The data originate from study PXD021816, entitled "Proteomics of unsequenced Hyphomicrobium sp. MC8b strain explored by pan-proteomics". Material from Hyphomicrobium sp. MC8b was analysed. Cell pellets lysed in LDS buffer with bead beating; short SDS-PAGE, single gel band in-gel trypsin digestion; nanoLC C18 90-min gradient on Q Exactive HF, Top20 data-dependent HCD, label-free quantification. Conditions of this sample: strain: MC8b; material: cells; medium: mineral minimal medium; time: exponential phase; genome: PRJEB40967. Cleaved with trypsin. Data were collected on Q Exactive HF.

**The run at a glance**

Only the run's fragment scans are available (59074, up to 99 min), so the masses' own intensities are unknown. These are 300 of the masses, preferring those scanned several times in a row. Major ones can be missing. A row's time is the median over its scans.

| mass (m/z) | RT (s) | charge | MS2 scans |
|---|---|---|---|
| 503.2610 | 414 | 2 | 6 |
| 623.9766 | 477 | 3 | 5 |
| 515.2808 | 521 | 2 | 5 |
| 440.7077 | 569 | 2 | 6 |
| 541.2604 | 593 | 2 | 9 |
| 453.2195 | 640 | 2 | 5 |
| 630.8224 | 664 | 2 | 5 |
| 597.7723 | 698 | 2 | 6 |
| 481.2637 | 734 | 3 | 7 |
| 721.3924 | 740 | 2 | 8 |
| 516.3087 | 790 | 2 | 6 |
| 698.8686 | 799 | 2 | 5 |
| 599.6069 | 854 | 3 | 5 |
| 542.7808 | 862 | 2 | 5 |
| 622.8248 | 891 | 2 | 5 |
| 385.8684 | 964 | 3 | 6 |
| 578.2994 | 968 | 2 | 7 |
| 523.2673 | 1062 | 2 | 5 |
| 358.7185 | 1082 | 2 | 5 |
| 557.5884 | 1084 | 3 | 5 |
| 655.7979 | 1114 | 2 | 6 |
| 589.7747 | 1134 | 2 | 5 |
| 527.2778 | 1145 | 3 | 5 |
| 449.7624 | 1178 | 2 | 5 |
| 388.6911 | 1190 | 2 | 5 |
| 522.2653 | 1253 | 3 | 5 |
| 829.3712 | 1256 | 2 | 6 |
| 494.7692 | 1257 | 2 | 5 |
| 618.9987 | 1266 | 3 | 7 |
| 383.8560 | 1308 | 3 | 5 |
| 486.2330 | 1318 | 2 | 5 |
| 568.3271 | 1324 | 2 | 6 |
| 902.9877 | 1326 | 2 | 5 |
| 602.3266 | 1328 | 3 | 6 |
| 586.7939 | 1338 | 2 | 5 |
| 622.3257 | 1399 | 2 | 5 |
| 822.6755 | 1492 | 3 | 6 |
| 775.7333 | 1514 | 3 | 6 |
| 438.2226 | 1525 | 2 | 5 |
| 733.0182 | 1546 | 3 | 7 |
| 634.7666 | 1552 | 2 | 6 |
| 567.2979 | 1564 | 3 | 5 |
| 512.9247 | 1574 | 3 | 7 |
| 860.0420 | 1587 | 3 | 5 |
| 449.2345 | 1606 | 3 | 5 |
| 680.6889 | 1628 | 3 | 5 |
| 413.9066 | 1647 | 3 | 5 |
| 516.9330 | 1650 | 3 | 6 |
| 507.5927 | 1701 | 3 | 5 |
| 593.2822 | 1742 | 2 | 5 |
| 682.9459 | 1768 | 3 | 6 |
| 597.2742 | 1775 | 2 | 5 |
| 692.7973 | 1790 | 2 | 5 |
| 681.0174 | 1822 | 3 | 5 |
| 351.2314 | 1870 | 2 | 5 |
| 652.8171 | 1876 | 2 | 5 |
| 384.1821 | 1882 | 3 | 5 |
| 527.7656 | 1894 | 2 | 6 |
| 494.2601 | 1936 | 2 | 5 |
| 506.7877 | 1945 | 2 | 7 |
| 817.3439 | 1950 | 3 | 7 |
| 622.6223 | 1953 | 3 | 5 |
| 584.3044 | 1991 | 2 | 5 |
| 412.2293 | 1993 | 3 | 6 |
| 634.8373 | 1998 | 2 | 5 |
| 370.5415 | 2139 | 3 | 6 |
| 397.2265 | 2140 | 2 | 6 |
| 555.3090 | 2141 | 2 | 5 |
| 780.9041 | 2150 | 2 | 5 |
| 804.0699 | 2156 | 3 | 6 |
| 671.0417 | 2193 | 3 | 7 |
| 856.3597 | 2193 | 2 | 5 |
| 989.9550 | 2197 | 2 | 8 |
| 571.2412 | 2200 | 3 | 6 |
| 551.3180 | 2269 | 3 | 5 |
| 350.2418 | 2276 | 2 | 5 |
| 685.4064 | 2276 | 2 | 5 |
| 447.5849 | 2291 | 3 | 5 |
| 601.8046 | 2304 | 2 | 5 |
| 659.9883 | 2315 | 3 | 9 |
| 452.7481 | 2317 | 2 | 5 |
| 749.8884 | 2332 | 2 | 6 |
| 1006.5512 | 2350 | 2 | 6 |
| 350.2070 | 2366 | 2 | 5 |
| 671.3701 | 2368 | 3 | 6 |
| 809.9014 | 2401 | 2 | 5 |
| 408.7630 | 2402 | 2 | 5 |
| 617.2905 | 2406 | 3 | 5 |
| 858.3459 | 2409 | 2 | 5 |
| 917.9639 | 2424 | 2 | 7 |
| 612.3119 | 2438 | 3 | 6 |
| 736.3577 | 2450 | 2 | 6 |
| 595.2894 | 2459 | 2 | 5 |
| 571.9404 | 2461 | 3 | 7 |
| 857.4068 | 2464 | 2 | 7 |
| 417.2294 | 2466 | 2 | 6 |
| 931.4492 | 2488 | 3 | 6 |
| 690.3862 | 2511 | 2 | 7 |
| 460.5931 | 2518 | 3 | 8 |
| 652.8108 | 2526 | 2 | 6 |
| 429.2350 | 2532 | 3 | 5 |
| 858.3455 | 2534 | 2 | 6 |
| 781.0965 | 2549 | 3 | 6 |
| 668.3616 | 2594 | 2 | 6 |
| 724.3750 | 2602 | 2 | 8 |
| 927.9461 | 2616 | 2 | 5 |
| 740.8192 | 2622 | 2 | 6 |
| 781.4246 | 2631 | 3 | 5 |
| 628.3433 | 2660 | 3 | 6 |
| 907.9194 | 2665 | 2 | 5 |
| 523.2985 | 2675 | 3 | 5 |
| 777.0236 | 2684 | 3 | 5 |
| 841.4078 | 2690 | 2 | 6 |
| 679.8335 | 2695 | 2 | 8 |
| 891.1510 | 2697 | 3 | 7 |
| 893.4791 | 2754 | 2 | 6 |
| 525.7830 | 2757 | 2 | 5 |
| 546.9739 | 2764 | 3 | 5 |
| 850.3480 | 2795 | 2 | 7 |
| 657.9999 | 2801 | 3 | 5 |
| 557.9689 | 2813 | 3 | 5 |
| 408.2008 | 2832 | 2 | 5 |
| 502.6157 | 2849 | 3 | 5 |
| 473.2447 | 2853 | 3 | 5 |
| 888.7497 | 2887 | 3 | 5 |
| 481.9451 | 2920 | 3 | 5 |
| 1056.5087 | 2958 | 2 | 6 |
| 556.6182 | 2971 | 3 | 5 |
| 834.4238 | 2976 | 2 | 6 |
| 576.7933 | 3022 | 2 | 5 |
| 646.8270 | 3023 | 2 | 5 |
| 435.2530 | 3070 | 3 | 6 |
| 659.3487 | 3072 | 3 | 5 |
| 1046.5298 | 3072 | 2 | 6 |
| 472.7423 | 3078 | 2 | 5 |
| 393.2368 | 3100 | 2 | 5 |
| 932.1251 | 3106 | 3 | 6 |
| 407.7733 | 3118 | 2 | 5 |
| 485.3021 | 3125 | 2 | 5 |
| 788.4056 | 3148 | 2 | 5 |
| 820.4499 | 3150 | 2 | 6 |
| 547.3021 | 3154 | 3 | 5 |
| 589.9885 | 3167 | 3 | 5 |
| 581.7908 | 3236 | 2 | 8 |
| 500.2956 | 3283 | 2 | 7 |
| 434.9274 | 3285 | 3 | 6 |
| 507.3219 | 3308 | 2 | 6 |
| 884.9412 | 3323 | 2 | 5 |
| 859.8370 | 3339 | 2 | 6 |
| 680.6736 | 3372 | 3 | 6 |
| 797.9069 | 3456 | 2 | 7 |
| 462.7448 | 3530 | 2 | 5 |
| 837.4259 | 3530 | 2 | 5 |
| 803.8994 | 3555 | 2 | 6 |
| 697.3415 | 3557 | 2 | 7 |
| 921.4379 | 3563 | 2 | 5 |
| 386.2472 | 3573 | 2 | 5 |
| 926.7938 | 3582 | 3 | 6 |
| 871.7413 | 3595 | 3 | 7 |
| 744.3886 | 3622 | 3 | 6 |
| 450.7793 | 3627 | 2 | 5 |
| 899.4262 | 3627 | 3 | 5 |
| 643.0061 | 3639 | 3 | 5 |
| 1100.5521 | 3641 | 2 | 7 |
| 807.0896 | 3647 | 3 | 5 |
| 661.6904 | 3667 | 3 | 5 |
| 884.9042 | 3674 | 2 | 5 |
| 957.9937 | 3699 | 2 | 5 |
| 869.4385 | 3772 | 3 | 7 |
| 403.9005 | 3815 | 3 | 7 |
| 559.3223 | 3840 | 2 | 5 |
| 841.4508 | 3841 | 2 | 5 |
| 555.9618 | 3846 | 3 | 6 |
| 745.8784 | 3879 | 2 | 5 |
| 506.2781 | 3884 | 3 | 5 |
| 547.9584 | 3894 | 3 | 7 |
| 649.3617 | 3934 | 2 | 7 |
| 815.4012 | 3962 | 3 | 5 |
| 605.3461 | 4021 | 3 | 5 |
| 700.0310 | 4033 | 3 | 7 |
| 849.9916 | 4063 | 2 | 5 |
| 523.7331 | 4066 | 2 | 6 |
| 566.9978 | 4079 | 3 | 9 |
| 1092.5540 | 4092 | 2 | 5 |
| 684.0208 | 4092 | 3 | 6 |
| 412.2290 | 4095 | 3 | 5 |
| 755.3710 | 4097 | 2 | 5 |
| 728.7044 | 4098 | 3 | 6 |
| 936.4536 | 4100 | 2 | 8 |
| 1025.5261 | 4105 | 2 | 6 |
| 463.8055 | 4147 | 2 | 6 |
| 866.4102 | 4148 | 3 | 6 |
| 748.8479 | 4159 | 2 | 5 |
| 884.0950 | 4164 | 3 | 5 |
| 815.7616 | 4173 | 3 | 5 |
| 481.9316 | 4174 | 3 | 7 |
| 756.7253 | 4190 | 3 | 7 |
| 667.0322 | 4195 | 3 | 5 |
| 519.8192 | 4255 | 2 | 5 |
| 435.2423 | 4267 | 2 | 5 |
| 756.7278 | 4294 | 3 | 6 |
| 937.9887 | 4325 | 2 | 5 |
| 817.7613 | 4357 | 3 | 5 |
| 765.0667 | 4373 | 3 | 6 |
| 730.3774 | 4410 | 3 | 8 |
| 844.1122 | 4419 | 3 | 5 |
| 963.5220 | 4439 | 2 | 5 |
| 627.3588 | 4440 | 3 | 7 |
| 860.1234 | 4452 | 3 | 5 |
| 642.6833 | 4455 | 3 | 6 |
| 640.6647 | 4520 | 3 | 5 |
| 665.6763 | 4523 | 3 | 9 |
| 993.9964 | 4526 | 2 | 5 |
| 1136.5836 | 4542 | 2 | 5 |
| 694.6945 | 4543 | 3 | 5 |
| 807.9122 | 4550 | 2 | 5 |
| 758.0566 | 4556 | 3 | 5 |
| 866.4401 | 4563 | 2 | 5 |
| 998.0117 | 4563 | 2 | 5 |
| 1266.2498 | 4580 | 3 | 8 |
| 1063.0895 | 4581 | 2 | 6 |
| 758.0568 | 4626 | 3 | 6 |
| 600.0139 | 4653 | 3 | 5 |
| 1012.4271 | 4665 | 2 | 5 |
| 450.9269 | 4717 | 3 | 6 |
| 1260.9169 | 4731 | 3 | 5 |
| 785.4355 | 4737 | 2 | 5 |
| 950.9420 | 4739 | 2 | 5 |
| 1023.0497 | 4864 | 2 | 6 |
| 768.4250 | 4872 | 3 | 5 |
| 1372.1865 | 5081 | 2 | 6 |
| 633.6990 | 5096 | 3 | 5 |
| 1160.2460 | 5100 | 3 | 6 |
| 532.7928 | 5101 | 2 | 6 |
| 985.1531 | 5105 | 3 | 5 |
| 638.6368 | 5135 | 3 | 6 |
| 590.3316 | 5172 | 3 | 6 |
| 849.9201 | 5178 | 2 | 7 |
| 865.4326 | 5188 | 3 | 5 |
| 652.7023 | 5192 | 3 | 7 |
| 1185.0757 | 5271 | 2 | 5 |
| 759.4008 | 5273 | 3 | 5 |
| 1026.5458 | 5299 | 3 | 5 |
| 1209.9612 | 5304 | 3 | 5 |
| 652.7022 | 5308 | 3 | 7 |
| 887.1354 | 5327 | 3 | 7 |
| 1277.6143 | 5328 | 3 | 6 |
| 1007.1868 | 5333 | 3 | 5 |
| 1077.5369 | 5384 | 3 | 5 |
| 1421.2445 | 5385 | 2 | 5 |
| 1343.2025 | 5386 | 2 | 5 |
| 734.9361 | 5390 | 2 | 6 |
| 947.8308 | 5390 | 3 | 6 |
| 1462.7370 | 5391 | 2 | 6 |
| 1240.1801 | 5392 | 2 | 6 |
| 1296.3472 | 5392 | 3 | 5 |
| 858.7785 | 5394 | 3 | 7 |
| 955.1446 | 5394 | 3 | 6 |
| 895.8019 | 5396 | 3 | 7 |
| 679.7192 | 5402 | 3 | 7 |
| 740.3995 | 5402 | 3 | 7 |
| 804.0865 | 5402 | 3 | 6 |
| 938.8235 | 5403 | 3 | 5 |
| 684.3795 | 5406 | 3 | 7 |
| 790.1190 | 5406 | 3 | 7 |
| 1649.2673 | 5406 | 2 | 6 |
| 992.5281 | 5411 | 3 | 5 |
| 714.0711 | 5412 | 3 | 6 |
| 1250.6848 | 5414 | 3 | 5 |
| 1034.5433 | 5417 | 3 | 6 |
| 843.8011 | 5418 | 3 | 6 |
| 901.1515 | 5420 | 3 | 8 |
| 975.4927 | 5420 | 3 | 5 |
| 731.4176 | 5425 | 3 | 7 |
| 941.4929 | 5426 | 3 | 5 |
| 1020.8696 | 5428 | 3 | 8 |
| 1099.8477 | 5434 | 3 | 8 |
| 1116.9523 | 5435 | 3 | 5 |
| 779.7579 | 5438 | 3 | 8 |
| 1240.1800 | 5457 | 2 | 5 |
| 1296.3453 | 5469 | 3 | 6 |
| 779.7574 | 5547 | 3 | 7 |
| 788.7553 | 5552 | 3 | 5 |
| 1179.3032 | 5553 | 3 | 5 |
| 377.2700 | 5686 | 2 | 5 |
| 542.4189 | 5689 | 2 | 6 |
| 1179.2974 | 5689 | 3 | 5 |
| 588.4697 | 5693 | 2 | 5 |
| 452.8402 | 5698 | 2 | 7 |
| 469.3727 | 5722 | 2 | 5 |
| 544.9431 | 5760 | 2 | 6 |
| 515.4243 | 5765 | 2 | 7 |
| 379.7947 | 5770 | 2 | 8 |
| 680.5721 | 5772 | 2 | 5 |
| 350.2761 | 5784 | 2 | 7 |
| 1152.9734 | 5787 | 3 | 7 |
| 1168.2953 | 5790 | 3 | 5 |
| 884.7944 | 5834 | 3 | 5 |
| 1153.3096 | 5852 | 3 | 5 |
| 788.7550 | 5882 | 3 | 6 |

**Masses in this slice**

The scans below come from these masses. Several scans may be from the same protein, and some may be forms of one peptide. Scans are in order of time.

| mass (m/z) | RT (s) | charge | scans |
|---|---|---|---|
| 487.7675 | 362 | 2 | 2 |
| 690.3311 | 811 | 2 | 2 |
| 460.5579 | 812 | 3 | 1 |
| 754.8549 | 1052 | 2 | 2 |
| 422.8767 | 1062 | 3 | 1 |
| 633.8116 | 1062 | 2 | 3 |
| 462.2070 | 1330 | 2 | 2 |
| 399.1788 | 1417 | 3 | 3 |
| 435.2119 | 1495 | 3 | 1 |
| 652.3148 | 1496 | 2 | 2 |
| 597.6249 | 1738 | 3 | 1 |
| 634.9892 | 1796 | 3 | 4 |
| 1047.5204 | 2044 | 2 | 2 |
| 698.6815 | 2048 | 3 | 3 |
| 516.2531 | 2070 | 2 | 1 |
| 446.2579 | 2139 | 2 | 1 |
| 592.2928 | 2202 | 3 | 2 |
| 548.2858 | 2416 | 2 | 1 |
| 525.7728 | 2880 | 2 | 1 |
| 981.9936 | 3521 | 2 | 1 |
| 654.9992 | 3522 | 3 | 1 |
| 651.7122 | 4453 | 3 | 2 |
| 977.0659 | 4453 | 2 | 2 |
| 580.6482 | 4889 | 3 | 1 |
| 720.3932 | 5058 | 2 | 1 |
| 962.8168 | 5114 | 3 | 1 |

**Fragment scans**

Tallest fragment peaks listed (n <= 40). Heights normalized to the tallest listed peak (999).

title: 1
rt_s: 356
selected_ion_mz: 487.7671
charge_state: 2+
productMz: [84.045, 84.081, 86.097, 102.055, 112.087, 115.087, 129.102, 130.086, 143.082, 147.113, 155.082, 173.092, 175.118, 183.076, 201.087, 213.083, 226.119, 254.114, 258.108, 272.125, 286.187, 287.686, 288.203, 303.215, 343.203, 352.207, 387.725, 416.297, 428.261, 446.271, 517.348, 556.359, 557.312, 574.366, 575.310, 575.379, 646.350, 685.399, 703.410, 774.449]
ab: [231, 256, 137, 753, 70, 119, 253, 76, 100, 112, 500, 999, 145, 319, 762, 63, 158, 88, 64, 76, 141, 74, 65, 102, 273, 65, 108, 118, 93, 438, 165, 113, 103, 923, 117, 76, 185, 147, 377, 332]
Peptide: EAAEGTIRK
Certainty: 0.99
Close rivals: none
Matched peaks: 84.05 E-H2O immonium, 84.08 K-NH3 immonium, 86.10 L/I immonium, 102.06 a1, 112.09 R-NH3 immonium, 115.09 internal-AA-CO, 129.10 y1-H2O, 130.09 y1-NH3, 143.08 internal-AA, 147.11 y1, 173.09 a2, 183.08 b2-H2O, 201.09 b2, 254.11 b3-H2O, 258.11 internal-AEG, 272.13 b3, 286.19 y2-NH3, 287.69 y5 2+, 303.22 y2, 343.20 y6-H2O 2+, 352.21 y6 2+, 387.73 y7 2+, 416.30 y3, 428.26 internal-GTIR, 517.35 y4, 556.36 y5-H2O, 574.37 y5, 685.40 y6-H2O, 703.41 y6, 774.45 y7

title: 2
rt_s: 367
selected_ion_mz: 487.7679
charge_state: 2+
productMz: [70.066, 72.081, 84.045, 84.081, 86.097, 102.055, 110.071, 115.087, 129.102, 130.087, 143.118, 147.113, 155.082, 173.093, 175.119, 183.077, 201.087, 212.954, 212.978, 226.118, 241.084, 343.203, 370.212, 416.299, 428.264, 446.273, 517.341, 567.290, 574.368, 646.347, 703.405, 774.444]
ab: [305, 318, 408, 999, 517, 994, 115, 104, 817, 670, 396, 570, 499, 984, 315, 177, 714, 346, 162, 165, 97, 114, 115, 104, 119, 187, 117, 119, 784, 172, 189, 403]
Same precursor as scan 1 and at about the same time. Recurring here: that scan's b2, y1, y3, y4, y5, y6 and y7.
Peptide: EAAEGTIRK
Certainty: 0.99
Close rivals: none
Matched peaks: 84.05 E-H2O immonium, 84.08 K-NH3 immonium, 86.10 L/I immonium, 102.06 a1, 129.10 y1-H2O, 130.09 y1-NH3, 147.11 y1, 173.09 a2, 183.08 b2-H2O, 201.09 b2, 343.20 y6-H2O 2+, 416.30 y3, 428.26 internal-GTIR, 517.34 y4, 574.37 y5, 703.41 y6, 774.44 y7

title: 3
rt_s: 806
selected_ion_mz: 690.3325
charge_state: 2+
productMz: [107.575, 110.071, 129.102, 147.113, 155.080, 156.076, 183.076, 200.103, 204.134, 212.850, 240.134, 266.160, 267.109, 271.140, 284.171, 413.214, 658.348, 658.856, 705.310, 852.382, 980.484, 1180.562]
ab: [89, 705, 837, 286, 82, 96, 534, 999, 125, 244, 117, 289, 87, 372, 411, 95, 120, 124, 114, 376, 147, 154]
Peptide: AQAEKFYEEHK
Certainty: 0.99
Close rivals: none
Matched peaks: 110.07 H immonium, 129.10 y1-H2O, 147.11 y1, 183.08 b2-NH3, 200.10 b2, 266.16 y2-H2O, 267.11 internal-EH, 271.14 b3, 284.17 y2, 413.21 y3, 852.38 y6, 980.48 y7, 1180.56 y9

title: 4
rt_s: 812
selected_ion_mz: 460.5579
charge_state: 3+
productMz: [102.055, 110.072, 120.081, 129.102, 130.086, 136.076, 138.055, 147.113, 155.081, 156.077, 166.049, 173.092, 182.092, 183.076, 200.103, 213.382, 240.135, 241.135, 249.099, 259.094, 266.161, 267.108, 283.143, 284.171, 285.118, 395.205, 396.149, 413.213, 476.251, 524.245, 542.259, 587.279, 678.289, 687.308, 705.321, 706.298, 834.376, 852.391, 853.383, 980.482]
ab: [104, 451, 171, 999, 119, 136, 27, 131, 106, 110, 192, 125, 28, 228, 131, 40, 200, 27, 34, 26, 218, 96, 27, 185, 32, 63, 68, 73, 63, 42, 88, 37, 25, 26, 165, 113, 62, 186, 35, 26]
Same neutral mass as scan 3, in a different charge state and at about the same time. The peaks in common include scan 3's b2, y1, y2, y3, y6 and y7.
Peptide: AQAEKFYEEHK
Certainty: 0.99
Close rivals: none
Matched peaks: 102.06 E immonium, 110.07 H immonium, 120.08 F immonium, 129.10 y1-H2O, 130.09 y1-NH3, 136.08 Y immonium, 147.11 y1, 182.09 b2-H2O, 183.08 b2-NH3, 200.10 b2, 249.10 internal-EH-H2O, 259.09 internal-EE, 266.16 y2-H2O, 267.11 internal-EH, 284.17 y2, 395.21 y3-H2O, 396.15 internal-EEH, 413.21 y3, 476.25 internal-AEKF, 524.25 y4-H2O, 542.26 y4, 687.31 y5-H2O, 705.32 y5, 834.38 y6-H2O, 852.39 y6, 980.48 y7

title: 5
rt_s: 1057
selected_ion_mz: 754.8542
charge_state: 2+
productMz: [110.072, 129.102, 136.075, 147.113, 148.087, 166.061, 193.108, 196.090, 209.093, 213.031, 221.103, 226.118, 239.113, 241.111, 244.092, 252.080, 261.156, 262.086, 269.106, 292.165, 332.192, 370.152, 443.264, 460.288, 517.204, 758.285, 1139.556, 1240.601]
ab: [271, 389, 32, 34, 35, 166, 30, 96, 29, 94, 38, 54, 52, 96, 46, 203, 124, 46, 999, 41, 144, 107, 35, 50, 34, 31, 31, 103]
Peptide: MHTC(cam)LDQYKANK
Certainty: 0.99
Close rivals: none
Matched peaks: 110.07 H immonium, 129.10 y1-H2O, 136.08 Y immonium, 147.11 y1, 221.10 internal-HT-H2O, 239.11 internal-HT, 241.11 a2, 244.09 internal-DQ, 261.16 y2, 262.09 internal-TC(cam), 269.11 b2, 292.17 internal-YK, 332.19 y3, 370.15 b3, 443.26 y4-NH3, 460.29 y4, 517.20 internal-C(cam)LDQ, 1139.56 y9, 1240.60 y10

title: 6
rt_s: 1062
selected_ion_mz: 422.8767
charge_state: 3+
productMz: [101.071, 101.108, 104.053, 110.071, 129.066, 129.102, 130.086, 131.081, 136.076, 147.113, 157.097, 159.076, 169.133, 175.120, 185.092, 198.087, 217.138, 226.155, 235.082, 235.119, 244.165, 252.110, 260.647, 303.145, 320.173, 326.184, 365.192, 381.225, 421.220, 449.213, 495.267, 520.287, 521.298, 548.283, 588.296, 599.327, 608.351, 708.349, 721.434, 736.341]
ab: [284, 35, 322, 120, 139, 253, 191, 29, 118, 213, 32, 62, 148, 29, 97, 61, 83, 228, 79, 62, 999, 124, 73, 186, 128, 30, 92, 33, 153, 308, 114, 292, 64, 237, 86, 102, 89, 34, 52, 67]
Peptide: YREVMGATDPK
Certainty: 0.99
Close rivals: none
Matched peaks: 101.07 internal-GA-CO, 101.11 K immonium, 104.05 M immonium, 129.07 internal-GA, 129.10 y1-H2O, 130.09 y1-NH3, 136.08 Y immonium, 147.11 y1, 226.16 y2-H2O, 244.17 y2, 303.15 b2-NH3, 320.17 b2, 421.22 a3, 449.21 b3, 520.29 a4, 548.28 b4, 588.30 y6, 708.35 a6, 736.34 b6

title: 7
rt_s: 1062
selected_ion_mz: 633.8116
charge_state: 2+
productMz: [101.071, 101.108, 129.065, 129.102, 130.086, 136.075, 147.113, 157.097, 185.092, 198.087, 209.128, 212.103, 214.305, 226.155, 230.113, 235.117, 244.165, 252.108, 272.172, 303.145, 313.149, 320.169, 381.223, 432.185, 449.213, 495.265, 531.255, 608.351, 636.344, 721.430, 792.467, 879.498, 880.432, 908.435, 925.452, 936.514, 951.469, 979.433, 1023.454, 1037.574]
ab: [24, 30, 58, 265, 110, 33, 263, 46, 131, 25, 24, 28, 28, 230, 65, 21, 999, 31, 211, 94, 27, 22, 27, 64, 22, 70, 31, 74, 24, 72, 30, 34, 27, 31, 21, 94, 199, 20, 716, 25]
The same neutral mass as scan 6, at another charge and at about the same time. Shared peaks include that scan's b2, b3, y1 and y2.
Peptide: YREVMGATDPK
Certainty: 0.99
Close rivals: none
Matched peaks: 101.07 internal-GA-CO, 101.11 K immonium, 129.07 internal-GA, 129.10 y1-H2O, 130.09 y1-NH3, 136.08 Y immonium, 147.11 y1, 212.10 internal-GAT-H2O, 226.16 y2-H2O, 230.11 internal-GAT, 244.17 y2, 303.15 b2-NH3, 320.17 b2, 432.19 b3-NH3, 449.21 b3, 531.26 b4-NH3, 880.43 a8, 908.44 b8, 1023.45 b9

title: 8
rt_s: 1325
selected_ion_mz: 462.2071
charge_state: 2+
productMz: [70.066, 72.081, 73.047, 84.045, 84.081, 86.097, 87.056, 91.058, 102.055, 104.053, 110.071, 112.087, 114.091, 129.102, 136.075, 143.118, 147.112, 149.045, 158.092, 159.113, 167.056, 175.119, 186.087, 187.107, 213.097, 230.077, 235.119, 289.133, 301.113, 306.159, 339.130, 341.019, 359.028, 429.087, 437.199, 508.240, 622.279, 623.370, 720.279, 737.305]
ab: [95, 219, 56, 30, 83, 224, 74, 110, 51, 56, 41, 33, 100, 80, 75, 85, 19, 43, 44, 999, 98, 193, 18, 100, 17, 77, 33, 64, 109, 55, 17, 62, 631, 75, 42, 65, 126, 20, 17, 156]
Peptide: SVDNAMMR
Certainty: 0.99
Close rivals: none
Matched peaks: 72.08 V immonium, 87.06 N immonium, 104.05 M immonium, 112.09 R-NH3 immonium, 158.09 y1-NH3, 159.11 a2, 175.12 y1, 186.09 internal-NA, 187.11 b2, 230.08 internal-DN, 289.13 y2-NH3, 301.11 internal-DNA, 306.16 y2, 437.20 y3, 508.24 y4, 622.28 y5, 720.28 y6-NH3, 737.31 y6

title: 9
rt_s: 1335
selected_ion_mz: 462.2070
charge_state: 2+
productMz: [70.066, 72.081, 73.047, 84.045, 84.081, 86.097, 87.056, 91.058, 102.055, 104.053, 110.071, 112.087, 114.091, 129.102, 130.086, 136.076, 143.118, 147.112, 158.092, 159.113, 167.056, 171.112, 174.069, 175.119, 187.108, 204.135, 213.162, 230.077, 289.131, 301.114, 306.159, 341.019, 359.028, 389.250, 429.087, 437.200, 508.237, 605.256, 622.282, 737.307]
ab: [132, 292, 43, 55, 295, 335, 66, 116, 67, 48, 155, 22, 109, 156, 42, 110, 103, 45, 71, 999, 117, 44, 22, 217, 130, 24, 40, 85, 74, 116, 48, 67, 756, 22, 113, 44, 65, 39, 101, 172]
The same precursor as scan 8 and at about the same time. Recurring here: scan 8's b2, y1, y2, y3, y4, y5 and y6.
Peptide: SVDNAMMR
Certainty: 0.99
Close rivals: none
Matched peaks: 72.08 V immonium, 87.06 N immonium, 104.05 M immonium, 112.09 R-NH3 immonium, 158.09 y1-NH3, 159.11 a2, 175.12 y1, 187.11 b2, 230.08 internal-DN, 289.13 y2-NH3, 301.11 internal-DNA, 306.16 y2, 437.20 y3, 508.24 y4, 605.26 y5-NH3, 622.28 y5, 737.31 y6

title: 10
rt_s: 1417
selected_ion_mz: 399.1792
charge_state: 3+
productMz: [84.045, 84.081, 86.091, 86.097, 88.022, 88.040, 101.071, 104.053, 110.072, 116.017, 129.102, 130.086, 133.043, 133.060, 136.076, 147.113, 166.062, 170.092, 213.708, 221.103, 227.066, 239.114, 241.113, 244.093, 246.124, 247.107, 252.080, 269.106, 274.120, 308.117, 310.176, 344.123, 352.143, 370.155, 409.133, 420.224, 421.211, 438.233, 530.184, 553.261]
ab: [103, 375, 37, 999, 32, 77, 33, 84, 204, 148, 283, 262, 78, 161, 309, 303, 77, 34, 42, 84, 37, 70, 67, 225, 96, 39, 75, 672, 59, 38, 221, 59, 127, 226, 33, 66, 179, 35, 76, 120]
Against scan 5, the neutral mass is about 313.18 Da lighter. The peaks in common include that scan's b2, b3 and y1.
Peptide: MHTC(cam)LDQYK
Certainty: 0.99
Close rivals: none
Matched peaks: 84.05 Q-NH3 immonium, 84.08 K-NH3 immonium, 86.10 L/I immonium, 88.04 D immonium, 101.07 Q immonium, 104.05 M immonium, 110.07 H immonium, 129.10 y1-H2O, 130.09 y1-NH3, 133.04 C(cam) immonium, 136.08 Y immonium, 147.11 y1, 221.10 internal-HT-H2O, 239.11 internal-HT, 241.11 a2, 244.09 internal-DQ, 246.12 internal-C(cam)L-CO, 269.11 b2, 274.12 internal-C(cam)L, 310.18 y2, 352.14 b3-H2O, 370.16 b3, 420.22 y3-H2O, 421.21 y3-NH3, 438.23 y3, 530.18 b4, 553.26 y4

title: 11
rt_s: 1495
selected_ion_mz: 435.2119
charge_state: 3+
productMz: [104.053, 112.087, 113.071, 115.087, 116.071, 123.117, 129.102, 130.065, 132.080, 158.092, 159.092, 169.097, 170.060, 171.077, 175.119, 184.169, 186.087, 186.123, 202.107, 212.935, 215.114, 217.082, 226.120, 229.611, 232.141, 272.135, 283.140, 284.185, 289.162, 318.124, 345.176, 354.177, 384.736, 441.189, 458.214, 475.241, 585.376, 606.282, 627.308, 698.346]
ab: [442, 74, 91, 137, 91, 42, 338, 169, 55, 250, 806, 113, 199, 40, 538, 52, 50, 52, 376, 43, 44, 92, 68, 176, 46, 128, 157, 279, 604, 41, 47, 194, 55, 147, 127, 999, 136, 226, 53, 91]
Peptide: TDKPANAMWGGR
Certainty: 0.99
Close rivals: none
Matched peaks: 104.05 M immonium, 112.09 R-NH3 immonium, 158.09 y1-NH3, 159.09 W immonium, 169.10 internal-PA, 175.12 y1, 186.09 internal-AN, 215.11 y2-NH3, 217.08 b2, 229.61 y4-NH3 2+, 232.14 y2, 272.14 y3-NH3, 283.14 internal-PAN, 289.16 y3, 318.12 internal-MW, 345.18 b3, 354.18 internal-PANA, 458.21 y4-NH3, 475.24 y4, 606.28 y5, 627.31 b6, 698.35 b7

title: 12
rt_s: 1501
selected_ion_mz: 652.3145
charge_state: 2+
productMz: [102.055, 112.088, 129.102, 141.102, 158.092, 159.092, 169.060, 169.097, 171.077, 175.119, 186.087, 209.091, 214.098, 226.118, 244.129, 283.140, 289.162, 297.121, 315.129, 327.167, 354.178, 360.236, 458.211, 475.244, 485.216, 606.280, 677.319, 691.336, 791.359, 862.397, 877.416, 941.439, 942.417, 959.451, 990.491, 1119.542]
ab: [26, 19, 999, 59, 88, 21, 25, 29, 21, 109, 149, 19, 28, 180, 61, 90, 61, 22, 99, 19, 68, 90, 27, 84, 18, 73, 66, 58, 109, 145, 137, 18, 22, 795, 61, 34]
Same neutral mass as scan 11, in a different charge state and at about the same time. Recurring here: scan 11's y1, y3, y4 and y5.
Peptide: TDKPANAMWGGR
Certainty: 0.99
Close rivals: none
Matched peaks: 112.09 R-NH3 immonium, 141.10 internal-PA-CO, 158.09 y1-NH3, 159.09 W immonium, 169.10 internal-PA, 175.12 y1, 186.09 internal-AN, 244.13 internal-DK, 283.14 internal-PAN, 289.16 y3, 327.17 b3-H2O, 354.18 internal-PANA, 458.21 y4-NH3, 475.24 y4, 485.22 internal-PANAM, 606.28 y5, 677.32 y6, 791.36 y7, 862.40 y8, 942.42 y9-NH3, 959.45 y9

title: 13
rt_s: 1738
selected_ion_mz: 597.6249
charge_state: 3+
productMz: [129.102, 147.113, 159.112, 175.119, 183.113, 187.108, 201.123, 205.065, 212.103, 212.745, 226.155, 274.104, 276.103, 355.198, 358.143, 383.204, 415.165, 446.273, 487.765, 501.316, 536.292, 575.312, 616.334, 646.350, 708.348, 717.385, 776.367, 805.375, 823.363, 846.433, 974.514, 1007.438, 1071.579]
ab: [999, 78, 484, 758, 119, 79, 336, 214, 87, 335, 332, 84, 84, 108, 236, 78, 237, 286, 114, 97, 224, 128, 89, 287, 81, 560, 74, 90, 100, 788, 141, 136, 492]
Peptide: EVM(ox)GATDPKEAAEGTIR
Certainty: 0.99
Close rivals: none
Matched peaks: 175.12 y1, 201.12 a2, 205.07 internal-M(ox)G, 226.16 internal-PK, 276.10 internal-M(ox)GA, 355.20 internal-PKE, 358.14 b3-H2O, 415.17 b4-H2O, 446.27 y4, 487.77 y9 2+, 536.29 y10 2+, 575.31 y5, 646.35 y6, 708.35 y14 2+, 717.39 y7, 846.43 y8, 974.51 y9, 1071.58 y10

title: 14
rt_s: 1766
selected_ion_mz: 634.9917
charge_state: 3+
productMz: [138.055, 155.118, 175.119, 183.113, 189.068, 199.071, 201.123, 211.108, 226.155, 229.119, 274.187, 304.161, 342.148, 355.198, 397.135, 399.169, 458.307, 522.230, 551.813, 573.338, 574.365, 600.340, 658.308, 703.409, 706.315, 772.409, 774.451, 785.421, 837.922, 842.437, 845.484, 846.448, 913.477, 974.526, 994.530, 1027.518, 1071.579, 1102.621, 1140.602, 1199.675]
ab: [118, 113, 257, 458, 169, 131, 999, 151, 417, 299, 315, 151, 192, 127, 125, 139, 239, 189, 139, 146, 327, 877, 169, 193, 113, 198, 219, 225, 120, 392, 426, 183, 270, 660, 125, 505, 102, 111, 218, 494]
Against scan 2, the neutral mass is about 928.43 Da heavier. The peaks in common include scan 2's y5, y6 and y7.
Peptide: EVMGATDPKEAAEGTIRK
Certainty: 0.99
Close rivals: none
Matched peaks: 189.07 internal-MG, 201.12 a2, 211.11 b2-H2O, 226.16 internal-PK, 229.12 b2, 342.15 b3-H2O, 355.20 internal-PKE, 399.17 b4-H2O, 551.81 y10 2+, 574.37 y5, 600.34 y11 2+, 703.41 y6, 772.41 y15 2+, 774.45 y7, 837.92 y16 2+, 845.48 y8, 974.53 y9, 1102.62 y10, 1199.68 y11

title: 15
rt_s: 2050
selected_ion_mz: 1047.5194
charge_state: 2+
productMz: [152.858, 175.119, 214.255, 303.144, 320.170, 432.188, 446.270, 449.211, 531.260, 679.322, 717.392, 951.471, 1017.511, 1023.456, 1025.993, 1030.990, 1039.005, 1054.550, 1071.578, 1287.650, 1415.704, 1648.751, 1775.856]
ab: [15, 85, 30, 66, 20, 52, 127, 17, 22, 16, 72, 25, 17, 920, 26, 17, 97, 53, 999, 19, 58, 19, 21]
Compared with scan 7, the neutral mass is about 827.42 Da heavier. Recurring here: scan 7's b2, b3 and b9. Shifted by that mass: that scan's y2 to 1071.58 (y10 here).
Peptide: YREVMGATDPKEAAEGTIR
Certainty: 0.90
Close rivals: none
Matched peaks: 175.12 y1, 303.14 b2-NH3, 320.17 b2, 432.19 b3-NH3, 446.27 y4, 449.21 b3, 531.26 b4-NH3, 679.32 b5, 717.39 y7, 1023.46 b9, 1039.01 parent-NH3 2+, 1054.55 y10-NH3, 1071.58 y10, 1287.65 y12, 1415.70 y14, 1648.75 b15

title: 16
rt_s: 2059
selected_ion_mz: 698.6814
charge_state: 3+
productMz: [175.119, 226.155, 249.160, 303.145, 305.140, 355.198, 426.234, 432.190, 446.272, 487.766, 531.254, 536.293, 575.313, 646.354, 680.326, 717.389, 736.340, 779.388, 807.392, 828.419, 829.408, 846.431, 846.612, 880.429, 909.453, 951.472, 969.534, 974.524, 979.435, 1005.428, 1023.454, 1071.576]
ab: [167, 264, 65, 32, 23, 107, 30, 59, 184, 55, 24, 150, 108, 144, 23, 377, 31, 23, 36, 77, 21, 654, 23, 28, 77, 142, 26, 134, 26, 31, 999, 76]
The same neutral mass as scan 15, at another charge and at about the same time. Shared peaks include scan 15's b9, y1, y4, y7 and y10.
Peptide: YREVMGATDPKEAAEGTIR
Certainty: 0.99
Close rivals: none
Matched peaks: 175.12 y1, 226.16 internal-PK, 303.15 b2-NH3, 355.20 internal-PKE, 426.23 internal-PKEA, 432.19 b3-NH3, 446.27 y4, 487.77 y9 2+, 531.25 b4-NH3, 536.29 y10 2+, 575.31 y5, 646.35 y6, 680.33 b12-H2O 2+, 717.39 y7, 736.34 b6, 828.42 y8-H2O, 829.41 y8-NH3, 846.43 y8, 974.52 y9, 1023.45 b9, 1071.58 y10

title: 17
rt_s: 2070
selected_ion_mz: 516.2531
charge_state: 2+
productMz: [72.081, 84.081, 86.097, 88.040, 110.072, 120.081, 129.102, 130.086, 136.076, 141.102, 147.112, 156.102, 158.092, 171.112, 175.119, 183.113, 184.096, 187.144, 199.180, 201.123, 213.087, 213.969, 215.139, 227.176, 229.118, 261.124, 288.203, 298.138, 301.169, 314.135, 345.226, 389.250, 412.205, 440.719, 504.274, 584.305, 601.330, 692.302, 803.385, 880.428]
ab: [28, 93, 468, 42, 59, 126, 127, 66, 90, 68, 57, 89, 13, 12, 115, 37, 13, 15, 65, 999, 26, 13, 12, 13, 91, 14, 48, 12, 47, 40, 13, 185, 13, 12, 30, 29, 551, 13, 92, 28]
Peptide: DISDPDTIR
Certainty: 0.99
Close rivals: none
Matched peaks: 86.10 L/I immonium, 88.04 a1, 158.09 y1-NH3, 175.12 y1, 187.14 internal-TI-CO, 201.12 a2, 213.09 internal-DP, 215.14 internal-TI, 229.12 b2, 288.20 y2, 298.14 b3-H2O, 301.17 y5 2+, 314.14 internal-PDT, 389.25 y3, 504.27 y4, 584.31 y5-NH3, 601.33 y5, 803.39 y7

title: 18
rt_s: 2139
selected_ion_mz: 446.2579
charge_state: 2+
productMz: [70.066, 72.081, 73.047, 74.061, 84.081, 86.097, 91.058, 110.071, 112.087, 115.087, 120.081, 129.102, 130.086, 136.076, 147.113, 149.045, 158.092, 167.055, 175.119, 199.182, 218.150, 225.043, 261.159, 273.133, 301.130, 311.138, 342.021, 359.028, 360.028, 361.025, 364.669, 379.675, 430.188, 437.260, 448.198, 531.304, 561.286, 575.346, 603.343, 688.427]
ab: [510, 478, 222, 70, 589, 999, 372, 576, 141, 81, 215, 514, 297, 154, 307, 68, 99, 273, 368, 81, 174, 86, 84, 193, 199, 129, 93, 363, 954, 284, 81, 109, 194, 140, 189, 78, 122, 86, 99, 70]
Peptide: HYFLIAK
Certainty: 0.95
Close rivals: none
Matched peaks: 84.08 K-NH3 immonium, 86.10 L/I immonium, 110.07 H immonium, 120.08 F immonium, 129.10 y1-H2O, 130.09 y1-NH3, 136.08 Y immonium, 147.11 y1, 218.15 y2, 273.13 a2, 301.13 b2, 430.19 b3-H2O, 448.20 b3, 561.29 b4

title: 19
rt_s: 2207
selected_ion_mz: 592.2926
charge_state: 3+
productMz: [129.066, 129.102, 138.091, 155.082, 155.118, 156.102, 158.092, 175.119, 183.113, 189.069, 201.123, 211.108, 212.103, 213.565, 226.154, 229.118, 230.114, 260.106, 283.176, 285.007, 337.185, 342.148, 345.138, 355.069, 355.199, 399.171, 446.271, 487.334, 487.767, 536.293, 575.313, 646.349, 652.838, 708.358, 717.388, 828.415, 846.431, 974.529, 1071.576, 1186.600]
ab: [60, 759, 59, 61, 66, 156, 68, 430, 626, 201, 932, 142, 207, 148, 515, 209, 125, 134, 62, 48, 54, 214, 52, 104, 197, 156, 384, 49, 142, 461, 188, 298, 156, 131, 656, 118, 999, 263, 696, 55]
Against scan 13, this peptide measures about 16.00 Da lighter. Shared peaks include scan 13's y6, y7, y8, y9, y9 2+, y10, y10 2+ and y14 2+.
Peptide: EVMGATDPKEAAEGTIR
Certainty: 0.99
Close rivals: none
Matched peaks: 129.07 internal-GA, 158.09 y1-NH3, 175.12 y1, 189.07 internal-MG, 201.12 a2, 211.11 b2-H2O, 212.10 internal-GAT-H2O, 226.15 internal-PK, 229.12 b2, 230.11 internal-GAT, 260.11 internal-MGA, 337.19 internal-PKE-H2O, 342.15 b3-H2O, 345.14 internal-GATD, 355.20 internal-PKE, 399.17 b4-H2O, 446.27 y4, 487.77 y9 2+, 536.29 y10 2+, 575.31 y5, 646.35 y6, 708.36 y14 2+, 717.39 y7, 828.42 y8-H2O, 846.43 y8, 974.53 y9, 1071.58 y10, 1186.60 y11

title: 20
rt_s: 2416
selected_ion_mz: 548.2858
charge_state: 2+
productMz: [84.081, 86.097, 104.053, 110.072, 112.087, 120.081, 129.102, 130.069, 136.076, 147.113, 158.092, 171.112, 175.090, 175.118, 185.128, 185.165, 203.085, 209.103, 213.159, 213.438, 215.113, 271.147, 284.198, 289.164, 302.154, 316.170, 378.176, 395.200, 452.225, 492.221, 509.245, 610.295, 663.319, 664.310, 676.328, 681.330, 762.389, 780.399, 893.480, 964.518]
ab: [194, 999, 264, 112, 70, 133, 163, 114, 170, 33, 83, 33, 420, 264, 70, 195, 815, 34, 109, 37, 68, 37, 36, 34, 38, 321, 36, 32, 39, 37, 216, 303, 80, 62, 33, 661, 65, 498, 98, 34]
Peptide: MAIVATGGYGR
Certainty: 0.99
Close rivals: none
Matched peaks: 86.10 L/I immonium, 104.05 M immonium, 112.09 R-NH3 immonium, 136.08 Y immonium, 158.09 y1-NH3, 171.11 internal-VA, 175.09 a2, 175.12 y1, 185.13 internal-AI, 185.17 internal-IV-CO, 203.09 b2, 213.16 internal-IV, 215.11 y2-NH3, 284.20 internal-AIV, 316.17 b3, 378.18 y3-NH3, 395.20 y3, 452.23 y4, 492.22 y5-NH3, 509.25 y5, 610.30 y6, 663.32 y7-H2O, 664.31 y7-NH3, 681.33 y7, 762.39 y8-H2O, 780.40 y8, 893.48 y9, 964.52 y10

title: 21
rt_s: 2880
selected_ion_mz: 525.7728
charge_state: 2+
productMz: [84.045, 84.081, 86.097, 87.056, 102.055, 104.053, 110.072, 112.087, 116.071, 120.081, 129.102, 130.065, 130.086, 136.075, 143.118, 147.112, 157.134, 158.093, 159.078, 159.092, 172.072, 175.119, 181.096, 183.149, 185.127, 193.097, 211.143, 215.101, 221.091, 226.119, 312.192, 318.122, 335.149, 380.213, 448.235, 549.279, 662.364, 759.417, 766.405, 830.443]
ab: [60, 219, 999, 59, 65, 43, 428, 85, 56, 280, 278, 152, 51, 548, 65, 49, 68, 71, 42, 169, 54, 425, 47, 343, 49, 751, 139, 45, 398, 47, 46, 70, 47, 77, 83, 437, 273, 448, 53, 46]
Peptide: GYAPLTLC(cam)R
Certainty: 0.99
Close rivals: none
Matched peaks: 86.10 L/I immonium, 112.09 R-NH3 immonium, 136.08 Y immonium, 158.09 y1-NH3, 175.12 y1, 183.15 internal-PL-CO, 193.10 a2, 211.14 internal-PL, 221.09 b2, 312.19 internal-PLT, 318.12 y2-NH3, 335.15 y2, 380.21 y6 2+, 448.24 y3, 549.28 y4, 662.36 y5, 759.42 y6, 830.44 y7

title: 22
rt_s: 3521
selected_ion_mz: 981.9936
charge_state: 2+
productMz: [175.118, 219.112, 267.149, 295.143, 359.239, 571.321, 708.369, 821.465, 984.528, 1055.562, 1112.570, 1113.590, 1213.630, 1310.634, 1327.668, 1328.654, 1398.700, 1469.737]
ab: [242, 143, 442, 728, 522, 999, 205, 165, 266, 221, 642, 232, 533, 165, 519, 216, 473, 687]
Peptide: FFAQAANTGAYLHPDAIR
Certainty: 0.99
Close rivals: none
Matched peaks: 175.12 y1, 219.11 internal-FA, 267.15 a2, 295.14 b2, 359.24 y3, 571.32 y5, 708.37 y6, 821.47 y7, 984.53 y8, 1055.56 y9, 1112.57 y10, 1213.63 y11, 1310.63 y12-NH3, 1327.67 y12, 1398.70 y13, 1469.74 y14

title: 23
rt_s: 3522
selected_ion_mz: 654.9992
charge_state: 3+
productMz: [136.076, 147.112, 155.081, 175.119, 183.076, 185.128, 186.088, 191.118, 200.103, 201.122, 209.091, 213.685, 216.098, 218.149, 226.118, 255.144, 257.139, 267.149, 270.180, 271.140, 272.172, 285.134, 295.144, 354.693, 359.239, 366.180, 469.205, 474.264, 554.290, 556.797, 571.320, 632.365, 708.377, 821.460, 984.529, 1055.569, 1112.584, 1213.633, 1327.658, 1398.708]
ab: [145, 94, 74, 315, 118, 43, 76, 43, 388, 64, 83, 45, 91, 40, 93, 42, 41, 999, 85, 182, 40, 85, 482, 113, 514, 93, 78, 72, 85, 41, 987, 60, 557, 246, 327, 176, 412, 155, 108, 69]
The same neutral mass as scan 22, in a different charge state and at about the same time. The peaks in common include that scan's y6, y7, y8, y9, y10, y11, y12 and y13.
Peptide: FFAQAANTGAYLHPDAIR
Certainty: 0.99
Close rivals: none
Matched peaks: 136.08 Y immonium, 175.12 y1, 185.13 internal-AI, 186.09 internal-AN, 200.10 internal-AQ, 216.10 internal-NT, 267.15 a2, 271.14 internal-AQA, 295.14 b2, 354.69 y6 2+, 359.24 y3, 366.18 b3, 474.26 y4, 554.29 y5-NH3, 556.80 y10 2+, 571.32 y5, 708.38 y6, 821.46 y7, 984.53 y8, 1055.57 y9, 1112.58 y10, 1213.63 y11, 1327.66 y12, 1398.71 y13

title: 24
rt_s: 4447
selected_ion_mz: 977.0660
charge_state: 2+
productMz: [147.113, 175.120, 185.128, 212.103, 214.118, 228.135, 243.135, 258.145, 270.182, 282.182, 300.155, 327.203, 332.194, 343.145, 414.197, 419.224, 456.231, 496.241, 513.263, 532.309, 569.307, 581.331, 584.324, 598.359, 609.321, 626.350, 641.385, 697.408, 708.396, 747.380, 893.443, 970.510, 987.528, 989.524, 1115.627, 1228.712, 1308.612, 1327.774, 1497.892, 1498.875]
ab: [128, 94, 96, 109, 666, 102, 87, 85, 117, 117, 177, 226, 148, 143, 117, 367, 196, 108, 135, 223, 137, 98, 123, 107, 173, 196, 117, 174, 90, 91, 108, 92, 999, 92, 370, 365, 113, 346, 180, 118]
Peptide: VNLEGIVLKPNM(ox)IIAGQK
Certainty: 0.99
Close rivals: none
Matched peaks: 147.11 y1, 185.13 internal-IA, 212.10 internal-PN, 214.12 b2, 228.14 internal-NL, 243.14 internal-LE, 258.15 y2-NH3, 270.18 internal-GIV, 300.16 internal-LEG, 327.20 b3, 332.19 y3, 414.20 internal-NLEG, 496.24 b5-NH3, 513.26 b5, 598.36 a6, 609.32 b6-NH3, 626.35 b6, 708.40 b7-NH3, 970.51 y9-NH3, 987.53 y9, 1115.63 y10, 1228.71 y11, 1327.77 y12, 1497.89 y14

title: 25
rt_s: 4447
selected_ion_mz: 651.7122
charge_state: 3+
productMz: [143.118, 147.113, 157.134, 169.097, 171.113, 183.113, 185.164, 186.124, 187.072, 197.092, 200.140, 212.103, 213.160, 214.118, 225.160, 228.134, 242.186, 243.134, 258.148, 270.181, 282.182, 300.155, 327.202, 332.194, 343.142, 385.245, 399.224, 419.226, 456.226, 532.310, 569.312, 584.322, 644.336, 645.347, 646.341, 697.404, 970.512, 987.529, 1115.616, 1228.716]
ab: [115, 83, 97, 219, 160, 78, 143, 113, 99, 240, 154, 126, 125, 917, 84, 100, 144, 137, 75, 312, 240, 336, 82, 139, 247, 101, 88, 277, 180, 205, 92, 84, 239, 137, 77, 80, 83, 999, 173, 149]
The same neutral mass as scan 24, at another charge and at about the same time. The peaks in common include scan 24's b2, b3, y1, y3, y9, y10 and y11.
Peptide: VNLEGIVLKPNM(ox)IIAGQK
Certainty: 0.90
Close rivals: none
Matched peaks: 143.12 internal-GI-CO, 147.11 y1, 171.11 internal-GI, 185.16 internal-IV-CO, 186.12 a2, 187.07 internal-EG, 197.09 b2-NH3, 200.14 internal-NL-CO, 212.10 internal-PN, 213.16 internal-IV, 214.12 b2, 228.13 internal-NL, 242.19 internal-LK, 243.13 internal-LE, 258.15 y2-NH3, 270.18 internal-GIV, 300.16 internal-LEG, 327.20 b3, 332.19 y3, 399.22 internal-EGIV, 970.51 y9-NH3, 987.53 y9, 1115.62 y10, 1228.72 y11

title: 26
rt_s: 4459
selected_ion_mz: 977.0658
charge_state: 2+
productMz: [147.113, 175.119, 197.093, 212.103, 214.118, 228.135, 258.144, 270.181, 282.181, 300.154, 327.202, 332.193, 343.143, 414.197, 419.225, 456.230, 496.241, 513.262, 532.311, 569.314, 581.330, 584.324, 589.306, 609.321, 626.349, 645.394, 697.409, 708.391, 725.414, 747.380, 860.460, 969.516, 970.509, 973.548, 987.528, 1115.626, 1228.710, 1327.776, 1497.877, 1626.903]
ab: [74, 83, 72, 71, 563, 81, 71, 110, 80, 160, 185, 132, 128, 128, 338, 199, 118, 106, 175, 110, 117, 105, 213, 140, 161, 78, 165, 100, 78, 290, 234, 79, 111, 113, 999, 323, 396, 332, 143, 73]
The same precursor as scan 24 and at about the same time. Recurring here: that scan's b6, y1, y3, y9, y10, y11, y12 and y14.
Peptide: VNLEGIVLKPNM(ox)IIAGQK
Certainty: 0.99
Close rivals: none
Matched peaks: 147.11 y1, 197.09 b2-NH3, 212.10 internal-PN, 214.12 b2, 228.14 internal-NL, 258.14 y2-NH3, 270.18 internal-GIV, 300.15 internal-LEG, 327.20 b3, 332.19 y3, 414.20 internal-NLEG, 496.24 b5-NH3, 513.26 b5, 609.32 b6-NH3, 626.35 b6, 708.39 b7-NH3, 725.41 b7, 970.51 y9-NH3, 987.53 y9, 1115.63 y10, 1228.71 y11, 1327.78 y12, 1497.88 y14

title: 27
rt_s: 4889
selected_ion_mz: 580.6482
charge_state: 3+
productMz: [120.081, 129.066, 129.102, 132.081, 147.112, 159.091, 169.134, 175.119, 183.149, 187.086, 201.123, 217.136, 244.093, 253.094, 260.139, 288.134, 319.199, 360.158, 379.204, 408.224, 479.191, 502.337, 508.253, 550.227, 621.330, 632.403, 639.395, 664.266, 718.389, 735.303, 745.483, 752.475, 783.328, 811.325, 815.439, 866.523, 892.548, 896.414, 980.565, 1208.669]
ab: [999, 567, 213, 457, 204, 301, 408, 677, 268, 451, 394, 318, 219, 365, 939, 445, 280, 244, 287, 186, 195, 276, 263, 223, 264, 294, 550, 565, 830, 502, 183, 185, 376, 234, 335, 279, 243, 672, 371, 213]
Peptide: ADPEANHIFLSLLTAK
Certainty: 0.90
Close rivals: none
Matched peaks: 120.08 F immonium, 129.10 y1-H2O, 147.11 y1, 201.12 y2-NH3, 319.20 y3, 632.40 y6, 735.30 b7, 745.48 y7, 892.55 y8

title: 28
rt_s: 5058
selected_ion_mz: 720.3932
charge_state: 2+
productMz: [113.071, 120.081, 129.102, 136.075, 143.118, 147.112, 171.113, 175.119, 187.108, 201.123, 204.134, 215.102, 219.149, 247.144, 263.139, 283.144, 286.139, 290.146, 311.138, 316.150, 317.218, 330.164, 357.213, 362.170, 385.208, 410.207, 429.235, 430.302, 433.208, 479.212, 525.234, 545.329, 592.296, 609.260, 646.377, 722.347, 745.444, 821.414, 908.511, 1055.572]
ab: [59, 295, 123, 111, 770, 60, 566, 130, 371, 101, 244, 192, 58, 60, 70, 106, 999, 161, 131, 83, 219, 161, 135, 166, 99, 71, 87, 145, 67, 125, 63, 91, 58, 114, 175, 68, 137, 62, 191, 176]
Peptide: unknown

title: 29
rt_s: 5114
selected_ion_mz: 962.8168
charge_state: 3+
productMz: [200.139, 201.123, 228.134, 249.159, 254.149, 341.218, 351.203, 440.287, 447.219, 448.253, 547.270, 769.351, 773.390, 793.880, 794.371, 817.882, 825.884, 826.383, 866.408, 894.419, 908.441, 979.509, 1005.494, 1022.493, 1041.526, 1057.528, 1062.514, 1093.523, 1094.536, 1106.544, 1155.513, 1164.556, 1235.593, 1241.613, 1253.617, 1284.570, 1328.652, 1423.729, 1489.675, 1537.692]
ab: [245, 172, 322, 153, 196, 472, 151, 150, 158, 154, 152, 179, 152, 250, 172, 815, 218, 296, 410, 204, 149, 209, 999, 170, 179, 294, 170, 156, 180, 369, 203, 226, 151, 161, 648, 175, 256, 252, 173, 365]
Peptide: none found

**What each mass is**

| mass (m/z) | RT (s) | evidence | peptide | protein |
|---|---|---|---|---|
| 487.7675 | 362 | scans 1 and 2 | EAAEGTIRK | ndk |
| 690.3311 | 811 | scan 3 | AQAEKFYEEHK | ndk |
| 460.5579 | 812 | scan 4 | AQAEKFYEEHK | ndk |
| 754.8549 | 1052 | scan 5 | MHTC(cam)LDQYKANK | Uncharacterized protein (N0BED5) |
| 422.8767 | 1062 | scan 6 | YREVMGATDPK | ndk |
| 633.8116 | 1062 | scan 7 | YREVMGATDPK | ndk |
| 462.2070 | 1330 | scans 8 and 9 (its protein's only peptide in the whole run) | SVDNAMMR | Inositol monophosphatase family protein (A0A1I7NLF2) (rests on one peptide) |
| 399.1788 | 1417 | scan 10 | MHTC(cam)LDQYK | Uncharacterized protein (N0BED5) |
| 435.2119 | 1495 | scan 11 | TDKPANAMWGGR | - |
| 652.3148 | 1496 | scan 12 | TDKPANAMWGGR | - |
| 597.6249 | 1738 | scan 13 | EVM(ox)GATDPKEAAEGTIR | ndk |
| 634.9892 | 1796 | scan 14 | EVMGATDPKEAAEGTIRK | ndk |
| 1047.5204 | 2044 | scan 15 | YREVMGATDPKEAAEGTIR | ndk |
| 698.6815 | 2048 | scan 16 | YREVMGATDPKEAAEGTIR | ndk |
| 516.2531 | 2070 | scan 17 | DISDPDTIR | glnD |
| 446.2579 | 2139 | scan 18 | HYFLIAK | glnD |
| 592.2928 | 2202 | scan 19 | EVMGATDPKEAAEGTIR | ndk |
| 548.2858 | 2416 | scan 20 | MAIVATGGYGR | glnD |
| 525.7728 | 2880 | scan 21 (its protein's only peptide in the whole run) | GYAPLTLC(cam)R | priA (rests on one peptide) |
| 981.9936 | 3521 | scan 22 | FFAQAANTGAYLHPDAIR | glnD |
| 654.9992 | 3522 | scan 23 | FFAQAANTGAYLHPDAIR | glnD |
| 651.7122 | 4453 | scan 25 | VNLEGIVLKPNM(ox)IIAGQK | - |
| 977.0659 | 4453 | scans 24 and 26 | VNLEGIVLKPNM(ox)IIAGQK | - |
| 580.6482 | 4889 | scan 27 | ADPEANHIFLSLLTAK | a variant or close relative of glnD |
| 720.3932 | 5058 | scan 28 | unlabelled | - |
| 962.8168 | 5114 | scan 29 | unlabelled | - |

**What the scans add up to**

- Scans 1, 2, 3, 4, 6, 7, 13, 14, 15, 16 and 19: 6 peptides of Nucleoside diphosphate kinase (ndk, A0A1I7NQA4, Hyphomicrobium facile). These scans cover residues 45-55 and 86-105 of its 140 residues.
- Scans 5 and 10: 2 peptides of Uncharacterized protein (HYPDE_33988, N0BED5, Hyphomicrobium denitrificans). These scans cover residues 100-111 of its 138 residues.
- Scans 17, 18, 20, 22, 23 and 27: 5 peptides of Bifunctional uridylyltransferase/uridylyl-removing enzyme (glnD, A0A1I7NTU2, Hyphomicrobium facile) or of its close relatives.